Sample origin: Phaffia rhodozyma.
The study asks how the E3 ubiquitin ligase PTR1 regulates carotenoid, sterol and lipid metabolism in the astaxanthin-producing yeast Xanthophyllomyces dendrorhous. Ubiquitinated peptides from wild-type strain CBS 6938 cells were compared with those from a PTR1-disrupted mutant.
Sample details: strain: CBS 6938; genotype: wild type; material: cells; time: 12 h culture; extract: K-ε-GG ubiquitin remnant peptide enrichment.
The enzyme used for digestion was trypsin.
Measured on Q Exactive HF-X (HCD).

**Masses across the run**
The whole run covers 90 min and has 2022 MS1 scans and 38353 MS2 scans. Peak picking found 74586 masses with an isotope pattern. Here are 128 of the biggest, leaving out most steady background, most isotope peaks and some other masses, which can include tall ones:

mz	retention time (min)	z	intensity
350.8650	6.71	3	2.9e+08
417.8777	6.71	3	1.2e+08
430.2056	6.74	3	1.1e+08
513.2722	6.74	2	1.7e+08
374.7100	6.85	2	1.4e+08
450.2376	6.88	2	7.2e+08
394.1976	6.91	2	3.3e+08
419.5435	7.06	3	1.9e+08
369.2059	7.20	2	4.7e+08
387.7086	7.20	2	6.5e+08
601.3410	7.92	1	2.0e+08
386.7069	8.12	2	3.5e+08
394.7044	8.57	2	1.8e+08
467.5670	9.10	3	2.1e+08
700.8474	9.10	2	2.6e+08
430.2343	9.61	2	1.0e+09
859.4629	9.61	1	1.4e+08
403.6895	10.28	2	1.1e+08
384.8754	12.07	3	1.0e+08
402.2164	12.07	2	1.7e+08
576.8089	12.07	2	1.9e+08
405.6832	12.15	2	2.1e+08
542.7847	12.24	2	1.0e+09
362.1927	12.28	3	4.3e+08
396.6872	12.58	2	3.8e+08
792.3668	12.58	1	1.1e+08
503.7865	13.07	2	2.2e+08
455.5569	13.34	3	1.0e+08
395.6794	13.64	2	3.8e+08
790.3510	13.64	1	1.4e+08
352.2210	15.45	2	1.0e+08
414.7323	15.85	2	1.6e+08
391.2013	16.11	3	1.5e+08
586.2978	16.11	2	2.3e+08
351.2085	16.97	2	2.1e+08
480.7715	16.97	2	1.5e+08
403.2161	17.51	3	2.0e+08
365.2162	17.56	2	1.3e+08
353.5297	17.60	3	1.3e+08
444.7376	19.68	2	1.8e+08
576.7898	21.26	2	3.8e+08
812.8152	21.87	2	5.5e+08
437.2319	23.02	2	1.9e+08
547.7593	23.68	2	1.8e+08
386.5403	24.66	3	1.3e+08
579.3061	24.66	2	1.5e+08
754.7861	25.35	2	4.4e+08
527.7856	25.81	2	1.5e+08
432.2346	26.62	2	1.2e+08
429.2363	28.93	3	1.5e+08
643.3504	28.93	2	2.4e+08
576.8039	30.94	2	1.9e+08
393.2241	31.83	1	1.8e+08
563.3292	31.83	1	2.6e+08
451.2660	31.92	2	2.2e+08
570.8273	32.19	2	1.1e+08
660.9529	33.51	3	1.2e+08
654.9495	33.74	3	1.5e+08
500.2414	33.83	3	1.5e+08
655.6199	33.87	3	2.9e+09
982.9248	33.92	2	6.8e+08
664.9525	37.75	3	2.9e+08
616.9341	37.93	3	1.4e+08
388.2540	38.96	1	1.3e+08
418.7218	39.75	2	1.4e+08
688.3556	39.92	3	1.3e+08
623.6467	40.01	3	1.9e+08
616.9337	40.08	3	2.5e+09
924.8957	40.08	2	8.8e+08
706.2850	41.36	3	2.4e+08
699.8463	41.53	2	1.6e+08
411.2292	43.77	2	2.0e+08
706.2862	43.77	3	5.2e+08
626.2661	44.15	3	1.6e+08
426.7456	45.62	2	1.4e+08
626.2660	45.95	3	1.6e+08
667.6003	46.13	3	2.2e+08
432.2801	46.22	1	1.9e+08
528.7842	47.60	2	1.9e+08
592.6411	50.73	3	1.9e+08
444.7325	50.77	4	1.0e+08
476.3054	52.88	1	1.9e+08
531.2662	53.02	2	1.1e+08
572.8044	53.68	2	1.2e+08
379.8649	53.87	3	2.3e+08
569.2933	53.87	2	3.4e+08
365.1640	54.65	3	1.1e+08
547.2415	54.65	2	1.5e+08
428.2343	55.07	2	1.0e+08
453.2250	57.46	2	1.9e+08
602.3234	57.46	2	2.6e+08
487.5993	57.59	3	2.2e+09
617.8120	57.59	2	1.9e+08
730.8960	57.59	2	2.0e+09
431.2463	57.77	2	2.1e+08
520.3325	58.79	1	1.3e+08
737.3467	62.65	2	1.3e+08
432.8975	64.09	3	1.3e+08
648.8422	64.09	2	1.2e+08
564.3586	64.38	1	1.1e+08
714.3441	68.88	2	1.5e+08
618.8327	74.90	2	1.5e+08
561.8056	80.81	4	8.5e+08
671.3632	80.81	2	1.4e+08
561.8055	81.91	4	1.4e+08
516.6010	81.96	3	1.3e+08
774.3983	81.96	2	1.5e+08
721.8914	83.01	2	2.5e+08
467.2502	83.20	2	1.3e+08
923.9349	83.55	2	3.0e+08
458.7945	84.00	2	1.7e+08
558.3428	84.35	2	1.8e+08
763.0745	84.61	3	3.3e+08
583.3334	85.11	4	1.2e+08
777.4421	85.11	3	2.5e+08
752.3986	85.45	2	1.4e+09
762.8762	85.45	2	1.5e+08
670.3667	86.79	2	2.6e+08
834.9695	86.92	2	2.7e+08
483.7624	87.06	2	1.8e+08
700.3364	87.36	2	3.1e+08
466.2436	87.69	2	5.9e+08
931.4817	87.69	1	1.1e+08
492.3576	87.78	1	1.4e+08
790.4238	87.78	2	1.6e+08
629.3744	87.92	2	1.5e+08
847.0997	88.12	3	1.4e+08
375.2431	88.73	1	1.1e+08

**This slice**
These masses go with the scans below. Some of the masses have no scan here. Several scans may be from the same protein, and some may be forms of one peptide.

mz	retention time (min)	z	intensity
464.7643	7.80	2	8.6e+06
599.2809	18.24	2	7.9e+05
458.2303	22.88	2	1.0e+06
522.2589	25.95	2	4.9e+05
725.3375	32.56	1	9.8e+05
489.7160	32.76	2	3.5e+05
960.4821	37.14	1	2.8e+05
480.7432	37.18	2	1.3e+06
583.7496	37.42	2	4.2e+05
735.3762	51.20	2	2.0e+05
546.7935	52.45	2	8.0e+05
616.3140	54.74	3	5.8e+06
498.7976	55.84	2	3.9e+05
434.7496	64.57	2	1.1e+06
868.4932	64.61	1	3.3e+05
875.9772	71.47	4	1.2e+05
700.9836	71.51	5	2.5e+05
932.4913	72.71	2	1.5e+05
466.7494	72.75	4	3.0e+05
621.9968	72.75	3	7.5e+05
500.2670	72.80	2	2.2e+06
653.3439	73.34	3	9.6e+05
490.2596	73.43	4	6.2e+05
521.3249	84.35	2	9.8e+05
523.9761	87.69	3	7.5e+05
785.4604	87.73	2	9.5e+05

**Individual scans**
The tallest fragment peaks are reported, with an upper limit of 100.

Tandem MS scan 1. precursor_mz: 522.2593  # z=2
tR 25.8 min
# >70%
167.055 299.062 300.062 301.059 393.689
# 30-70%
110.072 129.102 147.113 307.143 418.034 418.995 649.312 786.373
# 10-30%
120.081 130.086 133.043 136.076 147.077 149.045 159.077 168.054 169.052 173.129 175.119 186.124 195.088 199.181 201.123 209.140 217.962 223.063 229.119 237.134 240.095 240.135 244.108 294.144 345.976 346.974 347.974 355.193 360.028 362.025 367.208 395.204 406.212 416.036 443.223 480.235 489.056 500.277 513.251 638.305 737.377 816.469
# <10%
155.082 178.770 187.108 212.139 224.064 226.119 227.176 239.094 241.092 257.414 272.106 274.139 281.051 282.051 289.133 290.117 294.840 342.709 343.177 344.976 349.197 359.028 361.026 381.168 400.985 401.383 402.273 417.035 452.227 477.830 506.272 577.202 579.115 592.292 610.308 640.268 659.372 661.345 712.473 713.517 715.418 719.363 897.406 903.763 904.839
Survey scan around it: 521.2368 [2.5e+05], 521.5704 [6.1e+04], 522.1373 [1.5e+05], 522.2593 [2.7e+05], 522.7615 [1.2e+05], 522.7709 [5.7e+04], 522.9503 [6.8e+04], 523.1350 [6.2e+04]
Peptide candidates:
* GTVHGWVC[+57.0215]K	confident
Fragment ions:
393.69,y6^2
307.14,y2
110.07,imm. H
649.31,y5
129.10,y1-H2O
786.37,y6
147.11,y1
130.09,y1-NH3
737.38,b7
638.31,b6
133.04,imm. C(cam)
513.25,precursor-H2O^2
480.24,int. VHGW
240.14,b3-H2O
443.22,y7^2
159.08,b2
406.21,y3
367.21,a4
395.20,b4
289.13,y2-H2O
610.31,a6
592.29,y4
290.12,y2-NH3
381.17,int. HGW
719.36,b7-H2O
897.41,b8
343.18,int. GWV
452.23,b5

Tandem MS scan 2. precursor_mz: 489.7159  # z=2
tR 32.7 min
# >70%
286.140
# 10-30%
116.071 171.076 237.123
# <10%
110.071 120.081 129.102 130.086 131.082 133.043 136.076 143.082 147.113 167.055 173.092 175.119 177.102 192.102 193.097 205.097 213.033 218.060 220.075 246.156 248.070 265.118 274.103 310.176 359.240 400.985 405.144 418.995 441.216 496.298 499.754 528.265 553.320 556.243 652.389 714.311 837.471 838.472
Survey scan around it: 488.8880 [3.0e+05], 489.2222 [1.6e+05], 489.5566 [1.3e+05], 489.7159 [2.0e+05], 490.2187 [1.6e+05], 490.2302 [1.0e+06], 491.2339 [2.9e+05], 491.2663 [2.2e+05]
Peptide candidates:
* TYSADMYK	confident
Fragment ions:
237.12,a2
136.08,imm. Y
714.31,y6
129.10,y1-H2O
310.18,y2
147.11,y1
441.22,y3
130.09,y1-NH3
556.24,y4
265.12,b2

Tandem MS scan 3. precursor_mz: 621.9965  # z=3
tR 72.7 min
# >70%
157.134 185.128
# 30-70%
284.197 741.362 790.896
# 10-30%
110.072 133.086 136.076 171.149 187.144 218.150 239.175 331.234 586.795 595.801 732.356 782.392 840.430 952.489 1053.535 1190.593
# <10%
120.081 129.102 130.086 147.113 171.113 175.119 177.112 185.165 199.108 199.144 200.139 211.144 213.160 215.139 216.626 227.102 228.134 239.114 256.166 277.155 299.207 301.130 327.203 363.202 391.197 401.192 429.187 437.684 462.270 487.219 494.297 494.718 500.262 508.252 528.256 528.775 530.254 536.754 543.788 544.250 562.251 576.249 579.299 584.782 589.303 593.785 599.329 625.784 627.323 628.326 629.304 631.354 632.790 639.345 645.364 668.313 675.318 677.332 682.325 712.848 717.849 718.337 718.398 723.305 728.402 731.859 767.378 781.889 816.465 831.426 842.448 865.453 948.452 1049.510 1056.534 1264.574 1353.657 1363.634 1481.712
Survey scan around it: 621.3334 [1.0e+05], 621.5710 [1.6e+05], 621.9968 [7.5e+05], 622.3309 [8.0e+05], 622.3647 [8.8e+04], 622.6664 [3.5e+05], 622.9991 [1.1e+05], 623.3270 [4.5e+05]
Peptide candidates:
* ALVVGAYHTSFSHYLAK	confident
Fragment ions:
185.13,b2
157.13,a2
790.90,y14^2
741.36,y13^2
284.20,b3
840.43,y15^2
171.15,int. VV-CO
136.08,imm. Y
1053.54,y9
218.15,y2
110.07,imm. H
952.49,y8
595.80,y10^2
331.23,y3
732.36,y13-H2O^2
586.80,y10-H2O^2
782.39,y14-H2O^2 M+1
1190.59,y10
147.11,y1
677.33,y11^2
494.30,y4
129.10,y1-H2O
781.89,y14-H2O^2
831.43,y15-H2O^2
228.13,int. VGA
199.14,int. VV
185.17,int. LV-CO
256.17,int. VVG
712.85,y12^2
301.13,int. YH
239.11,int. HT
130.09,y1-NH3
500.26,b10^2
429.19,int. GAYH
631.35,y5
327.20,int. VVGA
120.08,imm. F
200.14,y2-H2O
213.16,int. LV
865.45,y7
391.20,int. VGAY
1353.66,y11
767.38,b14^2
1481.71,y13
277.16,int. YL

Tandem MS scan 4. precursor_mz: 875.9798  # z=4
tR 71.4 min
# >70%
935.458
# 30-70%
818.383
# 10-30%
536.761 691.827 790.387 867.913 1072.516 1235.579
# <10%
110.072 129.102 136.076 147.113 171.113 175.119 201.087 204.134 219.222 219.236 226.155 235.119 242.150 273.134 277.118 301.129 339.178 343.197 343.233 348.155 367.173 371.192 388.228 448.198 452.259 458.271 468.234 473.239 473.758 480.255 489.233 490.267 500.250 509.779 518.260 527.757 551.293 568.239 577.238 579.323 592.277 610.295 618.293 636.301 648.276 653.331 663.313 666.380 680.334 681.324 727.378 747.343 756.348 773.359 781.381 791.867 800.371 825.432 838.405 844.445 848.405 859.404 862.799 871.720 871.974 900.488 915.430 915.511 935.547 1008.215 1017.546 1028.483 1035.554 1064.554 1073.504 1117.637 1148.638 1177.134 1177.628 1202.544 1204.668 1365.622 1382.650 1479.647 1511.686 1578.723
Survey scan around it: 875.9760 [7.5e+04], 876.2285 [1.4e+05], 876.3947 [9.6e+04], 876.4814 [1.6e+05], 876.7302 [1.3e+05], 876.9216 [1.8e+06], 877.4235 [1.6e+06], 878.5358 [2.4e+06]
Peptide candidates:
* ATGHIVQVGTAIPKPETIPHSSGGHIPTLSSSPVK	fairly confident
Fragment ions:
915.51,y9
1177.63,y23^2 M+1
1064.55,y21^2
1204.67,y12-H2O
1177.13,y23^2
367.17,b4
844.45,y17^2
110.07,imm. H
871.97,precursor-NH3^4 M+1
1148.64,b12
129.10,y1-H2O
480.26,b5
1035.55,b11
871.72,precursor-NH3^4
473.76,b10-H2O^2
147.11,y1
1017.55,b11-H2O
579.32,b6
339.18,a4
862.80,b26^3
343.23,y3
727.38,y15^2
452.26,a5

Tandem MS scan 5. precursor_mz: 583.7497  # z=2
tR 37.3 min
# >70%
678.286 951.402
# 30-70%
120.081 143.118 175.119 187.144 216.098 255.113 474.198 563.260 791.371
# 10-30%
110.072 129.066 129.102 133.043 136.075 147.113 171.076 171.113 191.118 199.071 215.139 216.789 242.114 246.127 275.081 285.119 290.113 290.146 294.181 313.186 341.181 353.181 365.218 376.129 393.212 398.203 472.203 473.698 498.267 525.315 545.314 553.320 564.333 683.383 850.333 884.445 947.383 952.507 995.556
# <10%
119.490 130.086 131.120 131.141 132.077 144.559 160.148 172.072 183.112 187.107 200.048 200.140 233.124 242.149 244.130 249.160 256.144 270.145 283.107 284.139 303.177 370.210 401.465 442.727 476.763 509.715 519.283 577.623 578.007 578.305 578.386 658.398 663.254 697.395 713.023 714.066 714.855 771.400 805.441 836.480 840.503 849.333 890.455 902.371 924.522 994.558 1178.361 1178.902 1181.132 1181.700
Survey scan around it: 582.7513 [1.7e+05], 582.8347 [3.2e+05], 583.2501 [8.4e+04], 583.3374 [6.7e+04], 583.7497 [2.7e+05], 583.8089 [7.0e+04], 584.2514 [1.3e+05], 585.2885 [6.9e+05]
Peptide candidates:
* TNC[+57.0215]IDC[+57.0215]LDR	confident
Fragment ions:
678.29,y5
951.40,y7
791.37,y6
175.12,y1
563.26,y4
216.10,b2
133.04,imm. C(cam)
376.13,b3
199.07,b2-NH3
290.15,y2

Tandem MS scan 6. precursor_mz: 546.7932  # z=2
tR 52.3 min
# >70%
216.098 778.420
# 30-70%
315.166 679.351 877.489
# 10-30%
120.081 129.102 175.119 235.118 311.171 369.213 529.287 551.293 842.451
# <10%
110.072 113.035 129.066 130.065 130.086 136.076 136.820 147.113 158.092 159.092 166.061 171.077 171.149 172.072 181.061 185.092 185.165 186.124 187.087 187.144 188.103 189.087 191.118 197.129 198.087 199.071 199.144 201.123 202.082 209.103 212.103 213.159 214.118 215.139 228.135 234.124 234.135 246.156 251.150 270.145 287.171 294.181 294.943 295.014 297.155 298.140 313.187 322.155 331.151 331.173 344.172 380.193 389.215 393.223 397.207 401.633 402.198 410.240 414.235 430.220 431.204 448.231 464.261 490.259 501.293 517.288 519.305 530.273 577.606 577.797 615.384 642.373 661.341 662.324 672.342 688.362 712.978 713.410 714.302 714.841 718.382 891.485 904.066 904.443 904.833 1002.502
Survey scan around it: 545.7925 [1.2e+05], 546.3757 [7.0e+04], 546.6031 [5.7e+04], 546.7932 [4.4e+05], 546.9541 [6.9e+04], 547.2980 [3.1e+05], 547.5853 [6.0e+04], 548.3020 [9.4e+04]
Peptide candidates:
* TNVVQSAFAR	confident
Fragment ions:
216.10,b2
778.42,y7
679.35,y6
315.17,b3
877.49,y8
551.29,y5
175.12,y1
120.08,imm. F
662.32,y6-NH3
464.26,y4
661.34,y6-H2O
199.07,b2-NH3
171.15,int. VV-CO
246.16,y2
214.12,int. NV
186.12,int. NV-CO
188.10,a2
287.17,a3
297.16,b3-H2O
414.24,b4
198.09,b2-H2O
393.22,y3
199.14,int. VV
298.14,b3-NH3
158.09,y1-NH3
228.14,int. VQ
397.21,b4-NH3
313.19,int. NVV
331.17,y6-H2O^2

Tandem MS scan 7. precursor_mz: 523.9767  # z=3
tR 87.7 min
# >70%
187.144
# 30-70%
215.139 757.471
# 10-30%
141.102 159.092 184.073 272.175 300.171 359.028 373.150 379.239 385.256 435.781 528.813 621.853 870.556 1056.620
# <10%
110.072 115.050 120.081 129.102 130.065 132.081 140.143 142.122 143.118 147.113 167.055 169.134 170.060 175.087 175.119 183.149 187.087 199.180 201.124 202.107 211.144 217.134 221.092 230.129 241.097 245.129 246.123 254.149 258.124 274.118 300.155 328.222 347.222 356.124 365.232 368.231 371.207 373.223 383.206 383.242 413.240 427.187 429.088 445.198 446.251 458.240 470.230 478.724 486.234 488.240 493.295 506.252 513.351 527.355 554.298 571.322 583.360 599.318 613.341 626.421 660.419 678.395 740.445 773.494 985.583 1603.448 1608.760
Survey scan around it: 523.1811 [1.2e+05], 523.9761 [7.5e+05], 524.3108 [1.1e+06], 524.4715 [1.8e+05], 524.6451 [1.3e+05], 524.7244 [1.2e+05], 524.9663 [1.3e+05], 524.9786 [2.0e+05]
Peptide candidates:
* TILWADLPFKPIR	confident
Fragment ions:
187.14,a2
757.47,y6
215.14,b2
1056.62,y9
379.24,y6^2
621.85,y10^2
528.81,y9^2
300.17,int. LW
373.15,int. WAD
159.09,imm. W
272.18,int. LW-CO
870.56,y7
385.26,y3
435.78,y7^2
985.58,y8
678.40,y11^2
486.23,int. LWAD
175.12,y1
660.42,y5
373.22,int. PFK
513.35,y4
613.34,y10-NH3^2
258.12,int. WA
230.13,int. WA-CO
120.08,imm. F
493.30,y8^2
328.22,b3
368.23,y3-NH3
245.13,int. PF
217.13,int. PF-CO
300.16,int. ADL
740.45,y6-NH3
371.21,int. LWA
183.15,int. LP-CO
211.14,int. LP
583.36,int. PFKPI

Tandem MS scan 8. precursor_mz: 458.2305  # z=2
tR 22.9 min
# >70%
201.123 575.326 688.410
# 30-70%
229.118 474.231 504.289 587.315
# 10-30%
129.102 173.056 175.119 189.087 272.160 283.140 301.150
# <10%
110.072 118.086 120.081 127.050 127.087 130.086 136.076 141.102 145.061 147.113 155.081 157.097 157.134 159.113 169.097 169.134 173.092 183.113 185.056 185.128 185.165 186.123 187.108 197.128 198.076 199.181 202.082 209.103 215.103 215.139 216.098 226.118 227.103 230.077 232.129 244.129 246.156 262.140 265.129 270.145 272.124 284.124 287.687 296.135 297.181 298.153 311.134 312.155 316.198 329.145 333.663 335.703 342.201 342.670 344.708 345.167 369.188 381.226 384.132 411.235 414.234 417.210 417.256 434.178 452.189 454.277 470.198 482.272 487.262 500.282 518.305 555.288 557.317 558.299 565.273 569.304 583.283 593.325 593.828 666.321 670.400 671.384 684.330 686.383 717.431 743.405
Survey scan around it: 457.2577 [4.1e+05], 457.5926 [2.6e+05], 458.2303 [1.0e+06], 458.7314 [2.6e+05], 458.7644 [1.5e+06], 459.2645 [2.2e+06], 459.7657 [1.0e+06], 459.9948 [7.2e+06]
Peptide candidates:
* HASSSLTNV	leaning
Fragment ions:
283.14,b6-H2O^2
209.10,b2
470.20,b5
110.07,imm. H
666.32,b7-H2O
583.28,b6
565.27,b6-H2O
215.10,y2-NH3
452.19,b5-H2O
232.13,y2
118.09,y1
296.14,b3
333.66,b7-H2O^2
684.33,b7
555.29,a6
342.67,b7^2

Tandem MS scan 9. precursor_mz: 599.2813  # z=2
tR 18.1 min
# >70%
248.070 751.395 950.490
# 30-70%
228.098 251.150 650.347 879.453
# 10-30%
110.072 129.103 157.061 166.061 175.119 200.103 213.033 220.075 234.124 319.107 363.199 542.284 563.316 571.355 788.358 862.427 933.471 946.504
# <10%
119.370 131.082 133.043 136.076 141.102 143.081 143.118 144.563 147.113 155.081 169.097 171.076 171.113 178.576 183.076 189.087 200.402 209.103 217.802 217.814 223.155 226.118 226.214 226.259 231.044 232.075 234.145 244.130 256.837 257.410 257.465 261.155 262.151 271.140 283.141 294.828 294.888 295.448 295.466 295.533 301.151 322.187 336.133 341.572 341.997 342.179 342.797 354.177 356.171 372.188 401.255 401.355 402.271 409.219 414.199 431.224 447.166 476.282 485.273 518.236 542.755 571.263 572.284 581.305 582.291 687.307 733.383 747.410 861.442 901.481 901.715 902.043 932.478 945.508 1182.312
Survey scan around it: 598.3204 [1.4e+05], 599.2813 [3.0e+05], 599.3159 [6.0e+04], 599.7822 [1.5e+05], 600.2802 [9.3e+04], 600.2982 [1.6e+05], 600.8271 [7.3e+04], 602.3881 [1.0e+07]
Peptide candidates:
* SC[+57.0215]AQTSSLTSR	confident
Fragment ions:
950.49,y9
751.40,y7
248.07,b2
879.45,y8
650.35,y6
319.11,b3
220.08,a2
175.12,y1
563.32,y5
363.20,y3
862.43,y8-NH3
933.47,y9-NH3
200.10,int. AQ
861.44,y8-H2O
932.48,y9-H2O
262.15,y2
431.22,y8-H2O^2
232.08,int. C[+57.0215]A
171.08,int. TS-H2O
447.17,b4
476.28,y4
733.38,y7-H2O
189.09,int. TS
133.04,imm. C(cam)
283.14,int. AQT-H2O
301.15,int. AQT

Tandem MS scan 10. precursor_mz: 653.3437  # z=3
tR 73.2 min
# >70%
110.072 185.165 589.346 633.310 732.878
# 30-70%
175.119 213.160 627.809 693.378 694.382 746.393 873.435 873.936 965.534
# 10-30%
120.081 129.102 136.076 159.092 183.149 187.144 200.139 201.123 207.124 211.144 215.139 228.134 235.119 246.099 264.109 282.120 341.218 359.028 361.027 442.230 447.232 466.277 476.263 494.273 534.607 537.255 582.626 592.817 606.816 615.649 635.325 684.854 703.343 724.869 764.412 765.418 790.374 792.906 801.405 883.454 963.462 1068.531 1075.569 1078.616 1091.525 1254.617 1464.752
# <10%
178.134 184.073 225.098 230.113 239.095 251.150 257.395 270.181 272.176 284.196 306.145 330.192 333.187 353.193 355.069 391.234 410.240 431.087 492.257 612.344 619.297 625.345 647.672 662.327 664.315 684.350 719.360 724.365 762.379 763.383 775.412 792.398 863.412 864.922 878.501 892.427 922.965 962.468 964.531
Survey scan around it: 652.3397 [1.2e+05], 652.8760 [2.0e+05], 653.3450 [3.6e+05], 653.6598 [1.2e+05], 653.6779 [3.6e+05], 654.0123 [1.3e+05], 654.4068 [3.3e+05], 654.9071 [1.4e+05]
Peptide candidates:
* LVGSHPLWGQHLWNSAR	confident
Fragment ions:
185.17,a2
732.88,y12^2
633.31,y5
110.07,imm. H
746.39,y6
873.94,y15^2 M+1
175.12,y1
873.44,y15^2
213.16,b2
627.81,y10^2
282.12,int. GSH
159.09,imm. W
235.12,int. HP
1068.53,y9
883.45,y7
447.23,y4
466.28,a5
442.23,y7^2
582.63,y15^3
1075.57,b10
615.65,y16^3
1464.75,y12
494.27,b5
606.82,b11^2
801.41,y13^2
183.15,int. PL-CO
264.11,int. GSH-H2O
207.12,int. HP-CO
1254.62,y10
476.26,b5-H2O
684.85,y11^2 M+1
792.91,y13-H2O^2 M+1
724.87,y12-NH3^2 M+1
211.14,int. PL
225.10,int. SH
619.30,y10-NH3^2
684.35,y11^2
724.37,y12-NH3^2
251.15,int. HL
792.40,y13-H2O^2
333.19,y3
864.92,y15-NH3^2
270.18,b3
647.67,precursor-NH3^3
719.36,int. PLWGQH
922.97,y16^2

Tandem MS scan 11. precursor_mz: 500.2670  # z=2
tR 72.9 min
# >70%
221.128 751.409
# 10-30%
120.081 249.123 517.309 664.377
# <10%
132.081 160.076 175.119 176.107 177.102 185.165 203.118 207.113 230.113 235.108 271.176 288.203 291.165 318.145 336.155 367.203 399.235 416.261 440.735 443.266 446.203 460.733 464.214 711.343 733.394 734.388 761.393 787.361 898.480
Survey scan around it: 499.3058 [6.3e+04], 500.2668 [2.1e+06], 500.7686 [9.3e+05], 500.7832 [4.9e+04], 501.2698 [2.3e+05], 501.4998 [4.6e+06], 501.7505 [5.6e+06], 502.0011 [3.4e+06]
Peptide candidates:
* TFSFTQIR	confident
Fragment ions:
221.13,a2
751.41,y6
120.08,imm. F
664.38,y5
249.12,b2
517.31,y4
175.12,y1
207.11,int. FS-CO
733.39,y6-H2O
367.20,y6-H2O^2
318.15,b3-H2O
416.26,y3
235.11,int. FS
898.48,y7
336.16,b3
288.20,y2
734.39,y6-NH3
230.11,int. TQ
464.21,int. SFTQ
271.18,y2-NH3
399.24,y3-NH3
440.74,y7-H2O^2

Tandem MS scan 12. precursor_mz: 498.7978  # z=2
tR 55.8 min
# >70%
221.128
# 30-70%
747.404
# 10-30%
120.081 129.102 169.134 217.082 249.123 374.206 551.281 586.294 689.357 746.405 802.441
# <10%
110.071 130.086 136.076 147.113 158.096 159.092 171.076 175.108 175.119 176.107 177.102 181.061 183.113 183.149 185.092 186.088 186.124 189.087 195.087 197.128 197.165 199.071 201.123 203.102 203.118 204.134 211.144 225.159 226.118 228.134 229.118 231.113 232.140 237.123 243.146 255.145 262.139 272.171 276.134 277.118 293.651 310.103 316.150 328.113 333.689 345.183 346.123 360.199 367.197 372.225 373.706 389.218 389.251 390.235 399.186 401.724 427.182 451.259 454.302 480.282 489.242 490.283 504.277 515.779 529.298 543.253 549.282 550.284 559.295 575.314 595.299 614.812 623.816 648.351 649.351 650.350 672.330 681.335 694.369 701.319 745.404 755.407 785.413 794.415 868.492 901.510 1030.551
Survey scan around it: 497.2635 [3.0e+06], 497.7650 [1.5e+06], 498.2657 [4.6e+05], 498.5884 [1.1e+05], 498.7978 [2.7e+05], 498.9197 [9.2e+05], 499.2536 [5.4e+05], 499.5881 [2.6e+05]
Peptide candidates:
* KLFQLYGK	fairly confident
Fragment ions:
120.08,imm. F
129.10,y1-H2O
755.41,y6
147.11,y1
868.49,y7
130.09,y1-NH3
204.13,y2
367.20,y3
136.08,imm. Y
480.28,y4
186.12,y2-H2O
490.28,precursor-NH3^2
389.25,b3
225.16,b2-NH3
372.23,b3-NH3

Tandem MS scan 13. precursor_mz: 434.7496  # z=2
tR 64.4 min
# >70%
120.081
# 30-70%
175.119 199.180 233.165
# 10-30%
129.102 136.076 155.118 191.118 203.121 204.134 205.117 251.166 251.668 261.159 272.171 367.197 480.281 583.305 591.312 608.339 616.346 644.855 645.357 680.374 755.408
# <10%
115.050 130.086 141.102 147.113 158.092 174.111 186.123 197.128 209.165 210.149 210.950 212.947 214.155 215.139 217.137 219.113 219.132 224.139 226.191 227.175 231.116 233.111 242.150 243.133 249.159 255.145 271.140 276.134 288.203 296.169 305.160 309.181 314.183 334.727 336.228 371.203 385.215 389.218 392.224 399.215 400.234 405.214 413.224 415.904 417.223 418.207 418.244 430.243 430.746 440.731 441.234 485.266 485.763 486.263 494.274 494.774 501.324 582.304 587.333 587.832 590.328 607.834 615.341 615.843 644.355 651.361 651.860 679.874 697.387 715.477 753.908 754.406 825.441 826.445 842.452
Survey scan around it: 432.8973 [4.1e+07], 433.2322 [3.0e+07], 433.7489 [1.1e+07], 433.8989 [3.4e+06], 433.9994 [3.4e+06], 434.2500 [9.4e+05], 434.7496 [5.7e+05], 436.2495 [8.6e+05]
Relative to scan 12, this peptide measures about 128.10 Da lighter. Recurring here: scan 12's y1, y2, y3, y4 and y6. Moved by the same mass: scan 12's b3 to 261.16 (b2 here).
Peptide candidates:
* LFQLYGK	confident
Fragment ions:
120.08,imm. F
233.17,a2
367.20,y3
591.31,y5-NH3
755.41,y6
129.10,y1-H2O
204.13,y2
608.34,y5
480.28,y4
136.08,imm. Y
261.16,b2
389.22,b3
147.11,y1
186.12,y2-H2O
405.21,int. QLY
130.09,y1-NH3

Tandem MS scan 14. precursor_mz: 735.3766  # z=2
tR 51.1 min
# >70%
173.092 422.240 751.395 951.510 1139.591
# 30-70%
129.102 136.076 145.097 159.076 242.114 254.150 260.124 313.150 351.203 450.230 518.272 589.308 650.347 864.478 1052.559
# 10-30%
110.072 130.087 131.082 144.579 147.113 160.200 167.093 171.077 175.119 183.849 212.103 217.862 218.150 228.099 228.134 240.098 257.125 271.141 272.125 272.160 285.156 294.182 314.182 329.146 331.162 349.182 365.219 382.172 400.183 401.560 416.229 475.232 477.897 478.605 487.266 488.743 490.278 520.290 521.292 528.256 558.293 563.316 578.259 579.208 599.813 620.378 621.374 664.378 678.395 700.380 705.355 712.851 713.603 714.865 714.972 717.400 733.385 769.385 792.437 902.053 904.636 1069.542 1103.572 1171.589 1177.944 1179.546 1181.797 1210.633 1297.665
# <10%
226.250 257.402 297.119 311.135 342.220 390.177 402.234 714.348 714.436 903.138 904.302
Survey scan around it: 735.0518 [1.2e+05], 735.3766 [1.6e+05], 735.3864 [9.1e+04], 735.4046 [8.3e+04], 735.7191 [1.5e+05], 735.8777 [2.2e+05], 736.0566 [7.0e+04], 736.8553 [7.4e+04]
Peptide candidates:
* TASASTSLTSITSSR	confident
Fragment ions:
751.40,y7
173.09,b2
951.51,y9
1139.59,y11
1052.56,y10
242.11,b3-H2O
145.10,a2
864.48,y8
650.35,y6
518.27,y10-NH3^2
313.15,b4-H2O
260.12,b3
450.23,y4
159.08,int. AS
349.18,y3
1297.67,y13
175.12,y1
1210.63,y12
563.32,y5
400.18,b5-H2O
131.08,int. AS-CO
733.39,y7-H2O
331.16,b4

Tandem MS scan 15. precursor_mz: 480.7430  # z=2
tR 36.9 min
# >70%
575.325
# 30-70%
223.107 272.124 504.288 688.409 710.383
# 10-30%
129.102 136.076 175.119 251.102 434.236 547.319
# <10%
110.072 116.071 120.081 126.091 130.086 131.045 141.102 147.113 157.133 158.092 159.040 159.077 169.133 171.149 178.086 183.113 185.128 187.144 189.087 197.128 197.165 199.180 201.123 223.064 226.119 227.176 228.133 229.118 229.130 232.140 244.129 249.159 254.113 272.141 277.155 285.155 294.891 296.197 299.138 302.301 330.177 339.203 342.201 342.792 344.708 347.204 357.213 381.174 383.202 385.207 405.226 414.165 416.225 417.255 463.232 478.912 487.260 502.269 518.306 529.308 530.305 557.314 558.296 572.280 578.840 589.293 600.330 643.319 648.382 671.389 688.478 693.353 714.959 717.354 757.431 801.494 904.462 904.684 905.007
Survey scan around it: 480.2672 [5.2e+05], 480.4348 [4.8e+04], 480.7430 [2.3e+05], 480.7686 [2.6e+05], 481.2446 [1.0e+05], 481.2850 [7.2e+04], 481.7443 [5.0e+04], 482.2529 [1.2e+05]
Peptide candidates:
* SYYLSTAR	confident
Fragment ions:
223.11,a2
710.38,y6
136.08,imm. Y
434.24,y4
547.32,y5
175.12,y1
251.10,b2
347.20,y3
414.17,b3
158.09,y1-NH3
330.18,y3-NH3
229.13,y2-NH3
529.31,y5-H2O
416.23,y4-H2O
693.35,y6-NH3

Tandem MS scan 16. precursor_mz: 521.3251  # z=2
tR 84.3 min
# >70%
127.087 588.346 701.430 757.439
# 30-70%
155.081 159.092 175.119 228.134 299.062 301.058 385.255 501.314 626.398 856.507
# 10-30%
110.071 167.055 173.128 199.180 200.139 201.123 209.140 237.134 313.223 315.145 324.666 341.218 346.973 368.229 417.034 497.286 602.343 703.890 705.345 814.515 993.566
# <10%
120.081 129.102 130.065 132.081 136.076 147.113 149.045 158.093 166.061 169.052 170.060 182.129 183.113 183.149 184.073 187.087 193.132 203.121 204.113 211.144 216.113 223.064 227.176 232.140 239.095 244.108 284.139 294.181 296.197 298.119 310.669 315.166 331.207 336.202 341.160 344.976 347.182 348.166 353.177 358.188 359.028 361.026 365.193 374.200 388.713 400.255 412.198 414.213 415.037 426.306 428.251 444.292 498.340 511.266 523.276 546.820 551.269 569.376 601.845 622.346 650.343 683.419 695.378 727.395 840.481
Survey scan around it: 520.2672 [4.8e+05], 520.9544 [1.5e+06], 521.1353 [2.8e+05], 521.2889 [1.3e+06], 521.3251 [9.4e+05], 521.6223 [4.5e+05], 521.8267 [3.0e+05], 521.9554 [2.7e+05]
Peptide candidates:
* GGLILSGLVGR	confident
Fragment ions:
701.43,y7
588.35,y6
228.13,b3
501.31,y5
175.12,y1
341.22,b4
313.22,a4
814.52,y8
200.14,a3
232.14,y2
331.21,y3
158.09,y1-NH3
444.29,y4
683.42,y7-H2O

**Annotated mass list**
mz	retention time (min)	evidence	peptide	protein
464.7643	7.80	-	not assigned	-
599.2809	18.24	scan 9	SC[+57.0215]AQTSSLTSR	Predicted methyltransferase (A0A0F7SQS4)
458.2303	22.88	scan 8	HASSSLTNV (uncertain)	mRNA stability protein (A0A0F7SHM9), if the peptide is right
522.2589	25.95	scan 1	GTVHGWVC[+57.0215]K	Predicted methyltransferase (A0A0F7SQS4)
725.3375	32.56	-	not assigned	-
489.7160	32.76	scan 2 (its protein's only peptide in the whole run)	TYSADMYK	Uncharacterized protein (A0A0F7SPR6) (rests on one peptide)
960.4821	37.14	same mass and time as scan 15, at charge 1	SYYLSTAR	Exosomal 3'-5' exoribonuclease complex, subunit ski4 (Csl4) (A0A0F7SEF9)
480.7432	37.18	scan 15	SYYLSTAR	Exosomal 3'-5' exoribonuclease complex, subunit ski4 (Csl4) (A0A0F7SEF9)
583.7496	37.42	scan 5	TNC[+57.0215]IDC[+57.0215]LDR	Phosphoinositide phosphatase SAC1 (A0A0F7SKH9)
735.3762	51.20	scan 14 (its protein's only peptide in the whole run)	TASASTSLTSITSSR	CENP-C homolog (A0A0F7STL1) (rests on one peptide)
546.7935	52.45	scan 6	TNVVQSAFAR	Phosphoinositide phosphatase SAC1 (A0A0F7SKH9)
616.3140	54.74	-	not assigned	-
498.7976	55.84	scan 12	KLFQLYGK	mRNA stability protein (A0A0F7SHM9)
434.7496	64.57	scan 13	LFQLYGK	mRNA stability protein (A0A0F7SHM9)
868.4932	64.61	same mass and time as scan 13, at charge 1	LFQLYGK	mRNA stability protein (A0A0F7SHM9)
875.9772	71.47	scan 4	ATGHIVQVGTAIPKPETIPHSSGGHIPTLSSSPVK	mRNA stability protein (A0A0F7SHM9)
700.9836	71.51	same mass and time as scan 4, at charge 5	ATGHIVQVGTAIPKPETIPHSSGGHIPTLSSSPVK	mRNA stability protein (A0A0F7SHM9)
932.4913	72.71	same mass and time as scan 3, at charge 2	ALVVGAYHTSFSHYLAK	Ammonium-dependent carbamoyl phosphate synthetase (A0A0F7SR08)
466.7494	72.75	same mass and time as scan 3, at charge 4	ALVVGAYHTSFSHYLAK	Ammonium-dependent carbamoyl phosphate synthetase (A0A0F7SR08)
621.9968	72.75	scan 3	ALVVGAYHTSFSHYLAK	Ammonium-dependent carbamoyl phosphate synthetase (A0A0F7SR08)
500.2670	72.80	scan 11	TFSFTQIR	Phosphoinositide phosphatase SAC1 (A0A0F7SKH9)
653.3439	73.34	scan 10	LVGSHPLWGQHLWNSAR	Predicted methyltransferase (A0A0F7SQS4)
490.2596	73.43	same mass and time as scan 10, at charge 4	LVGSHPLWGQHLWNSAR	Predicted methyltransferase (A0A0F7SQS4)
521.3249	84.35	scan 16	GGLILSGLVGR	Exosomal 3'-5' exoribonuclease complex, subunit ski4 (Csl4) (A0A0F7SEF9)
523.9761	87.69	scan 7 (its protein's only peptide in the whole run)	TILWADLPFKPIR	Subunit of tRNA-specific adenosine-34 deaminase (A0A0F7SN77) (rests on one peptide)
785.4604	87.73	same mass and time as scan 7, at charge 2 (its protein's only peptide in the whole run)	TILWADLPFKPIR	Subunit of tRNA-specific adenosine-34 deaminase (A0A0F7SN77) (rests on one peptide)

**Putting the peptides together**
- Scans 1, 9 and 10: 3 peptides of Predicted methyltransferase (A0A0F7SQS4, Phaffia rhodozyma). These scans cover residues 49-65, 181-191 and 244-252 of its 258 residues.
- Scans 4, 12 and 13: 3 peptides of mRNA stability protein (A0A0F7SHM9, Phaffia rhodozyma). These scans cover residues 20-27 and 57-91 of its 114 residues. Scan 8 may belong here too.
- Scans 5, 6 and 11: 3 peptides of Phosphoinositide phosphatase SAC1 (A0A0F7SKH9, Phaffia rhodozyma). These scans cover residues 472-479 and 611-629 of its 1038 residues.
- Scans 15 and 16: 2 peptides of Exosomal 3'-5' exoribonuclease complex, subunit ski4 (Csl4) (A0A0F7SEF9, Phaffia rhodozyma). These scans cover residues 31-41 and 136-143 of its 186 residues.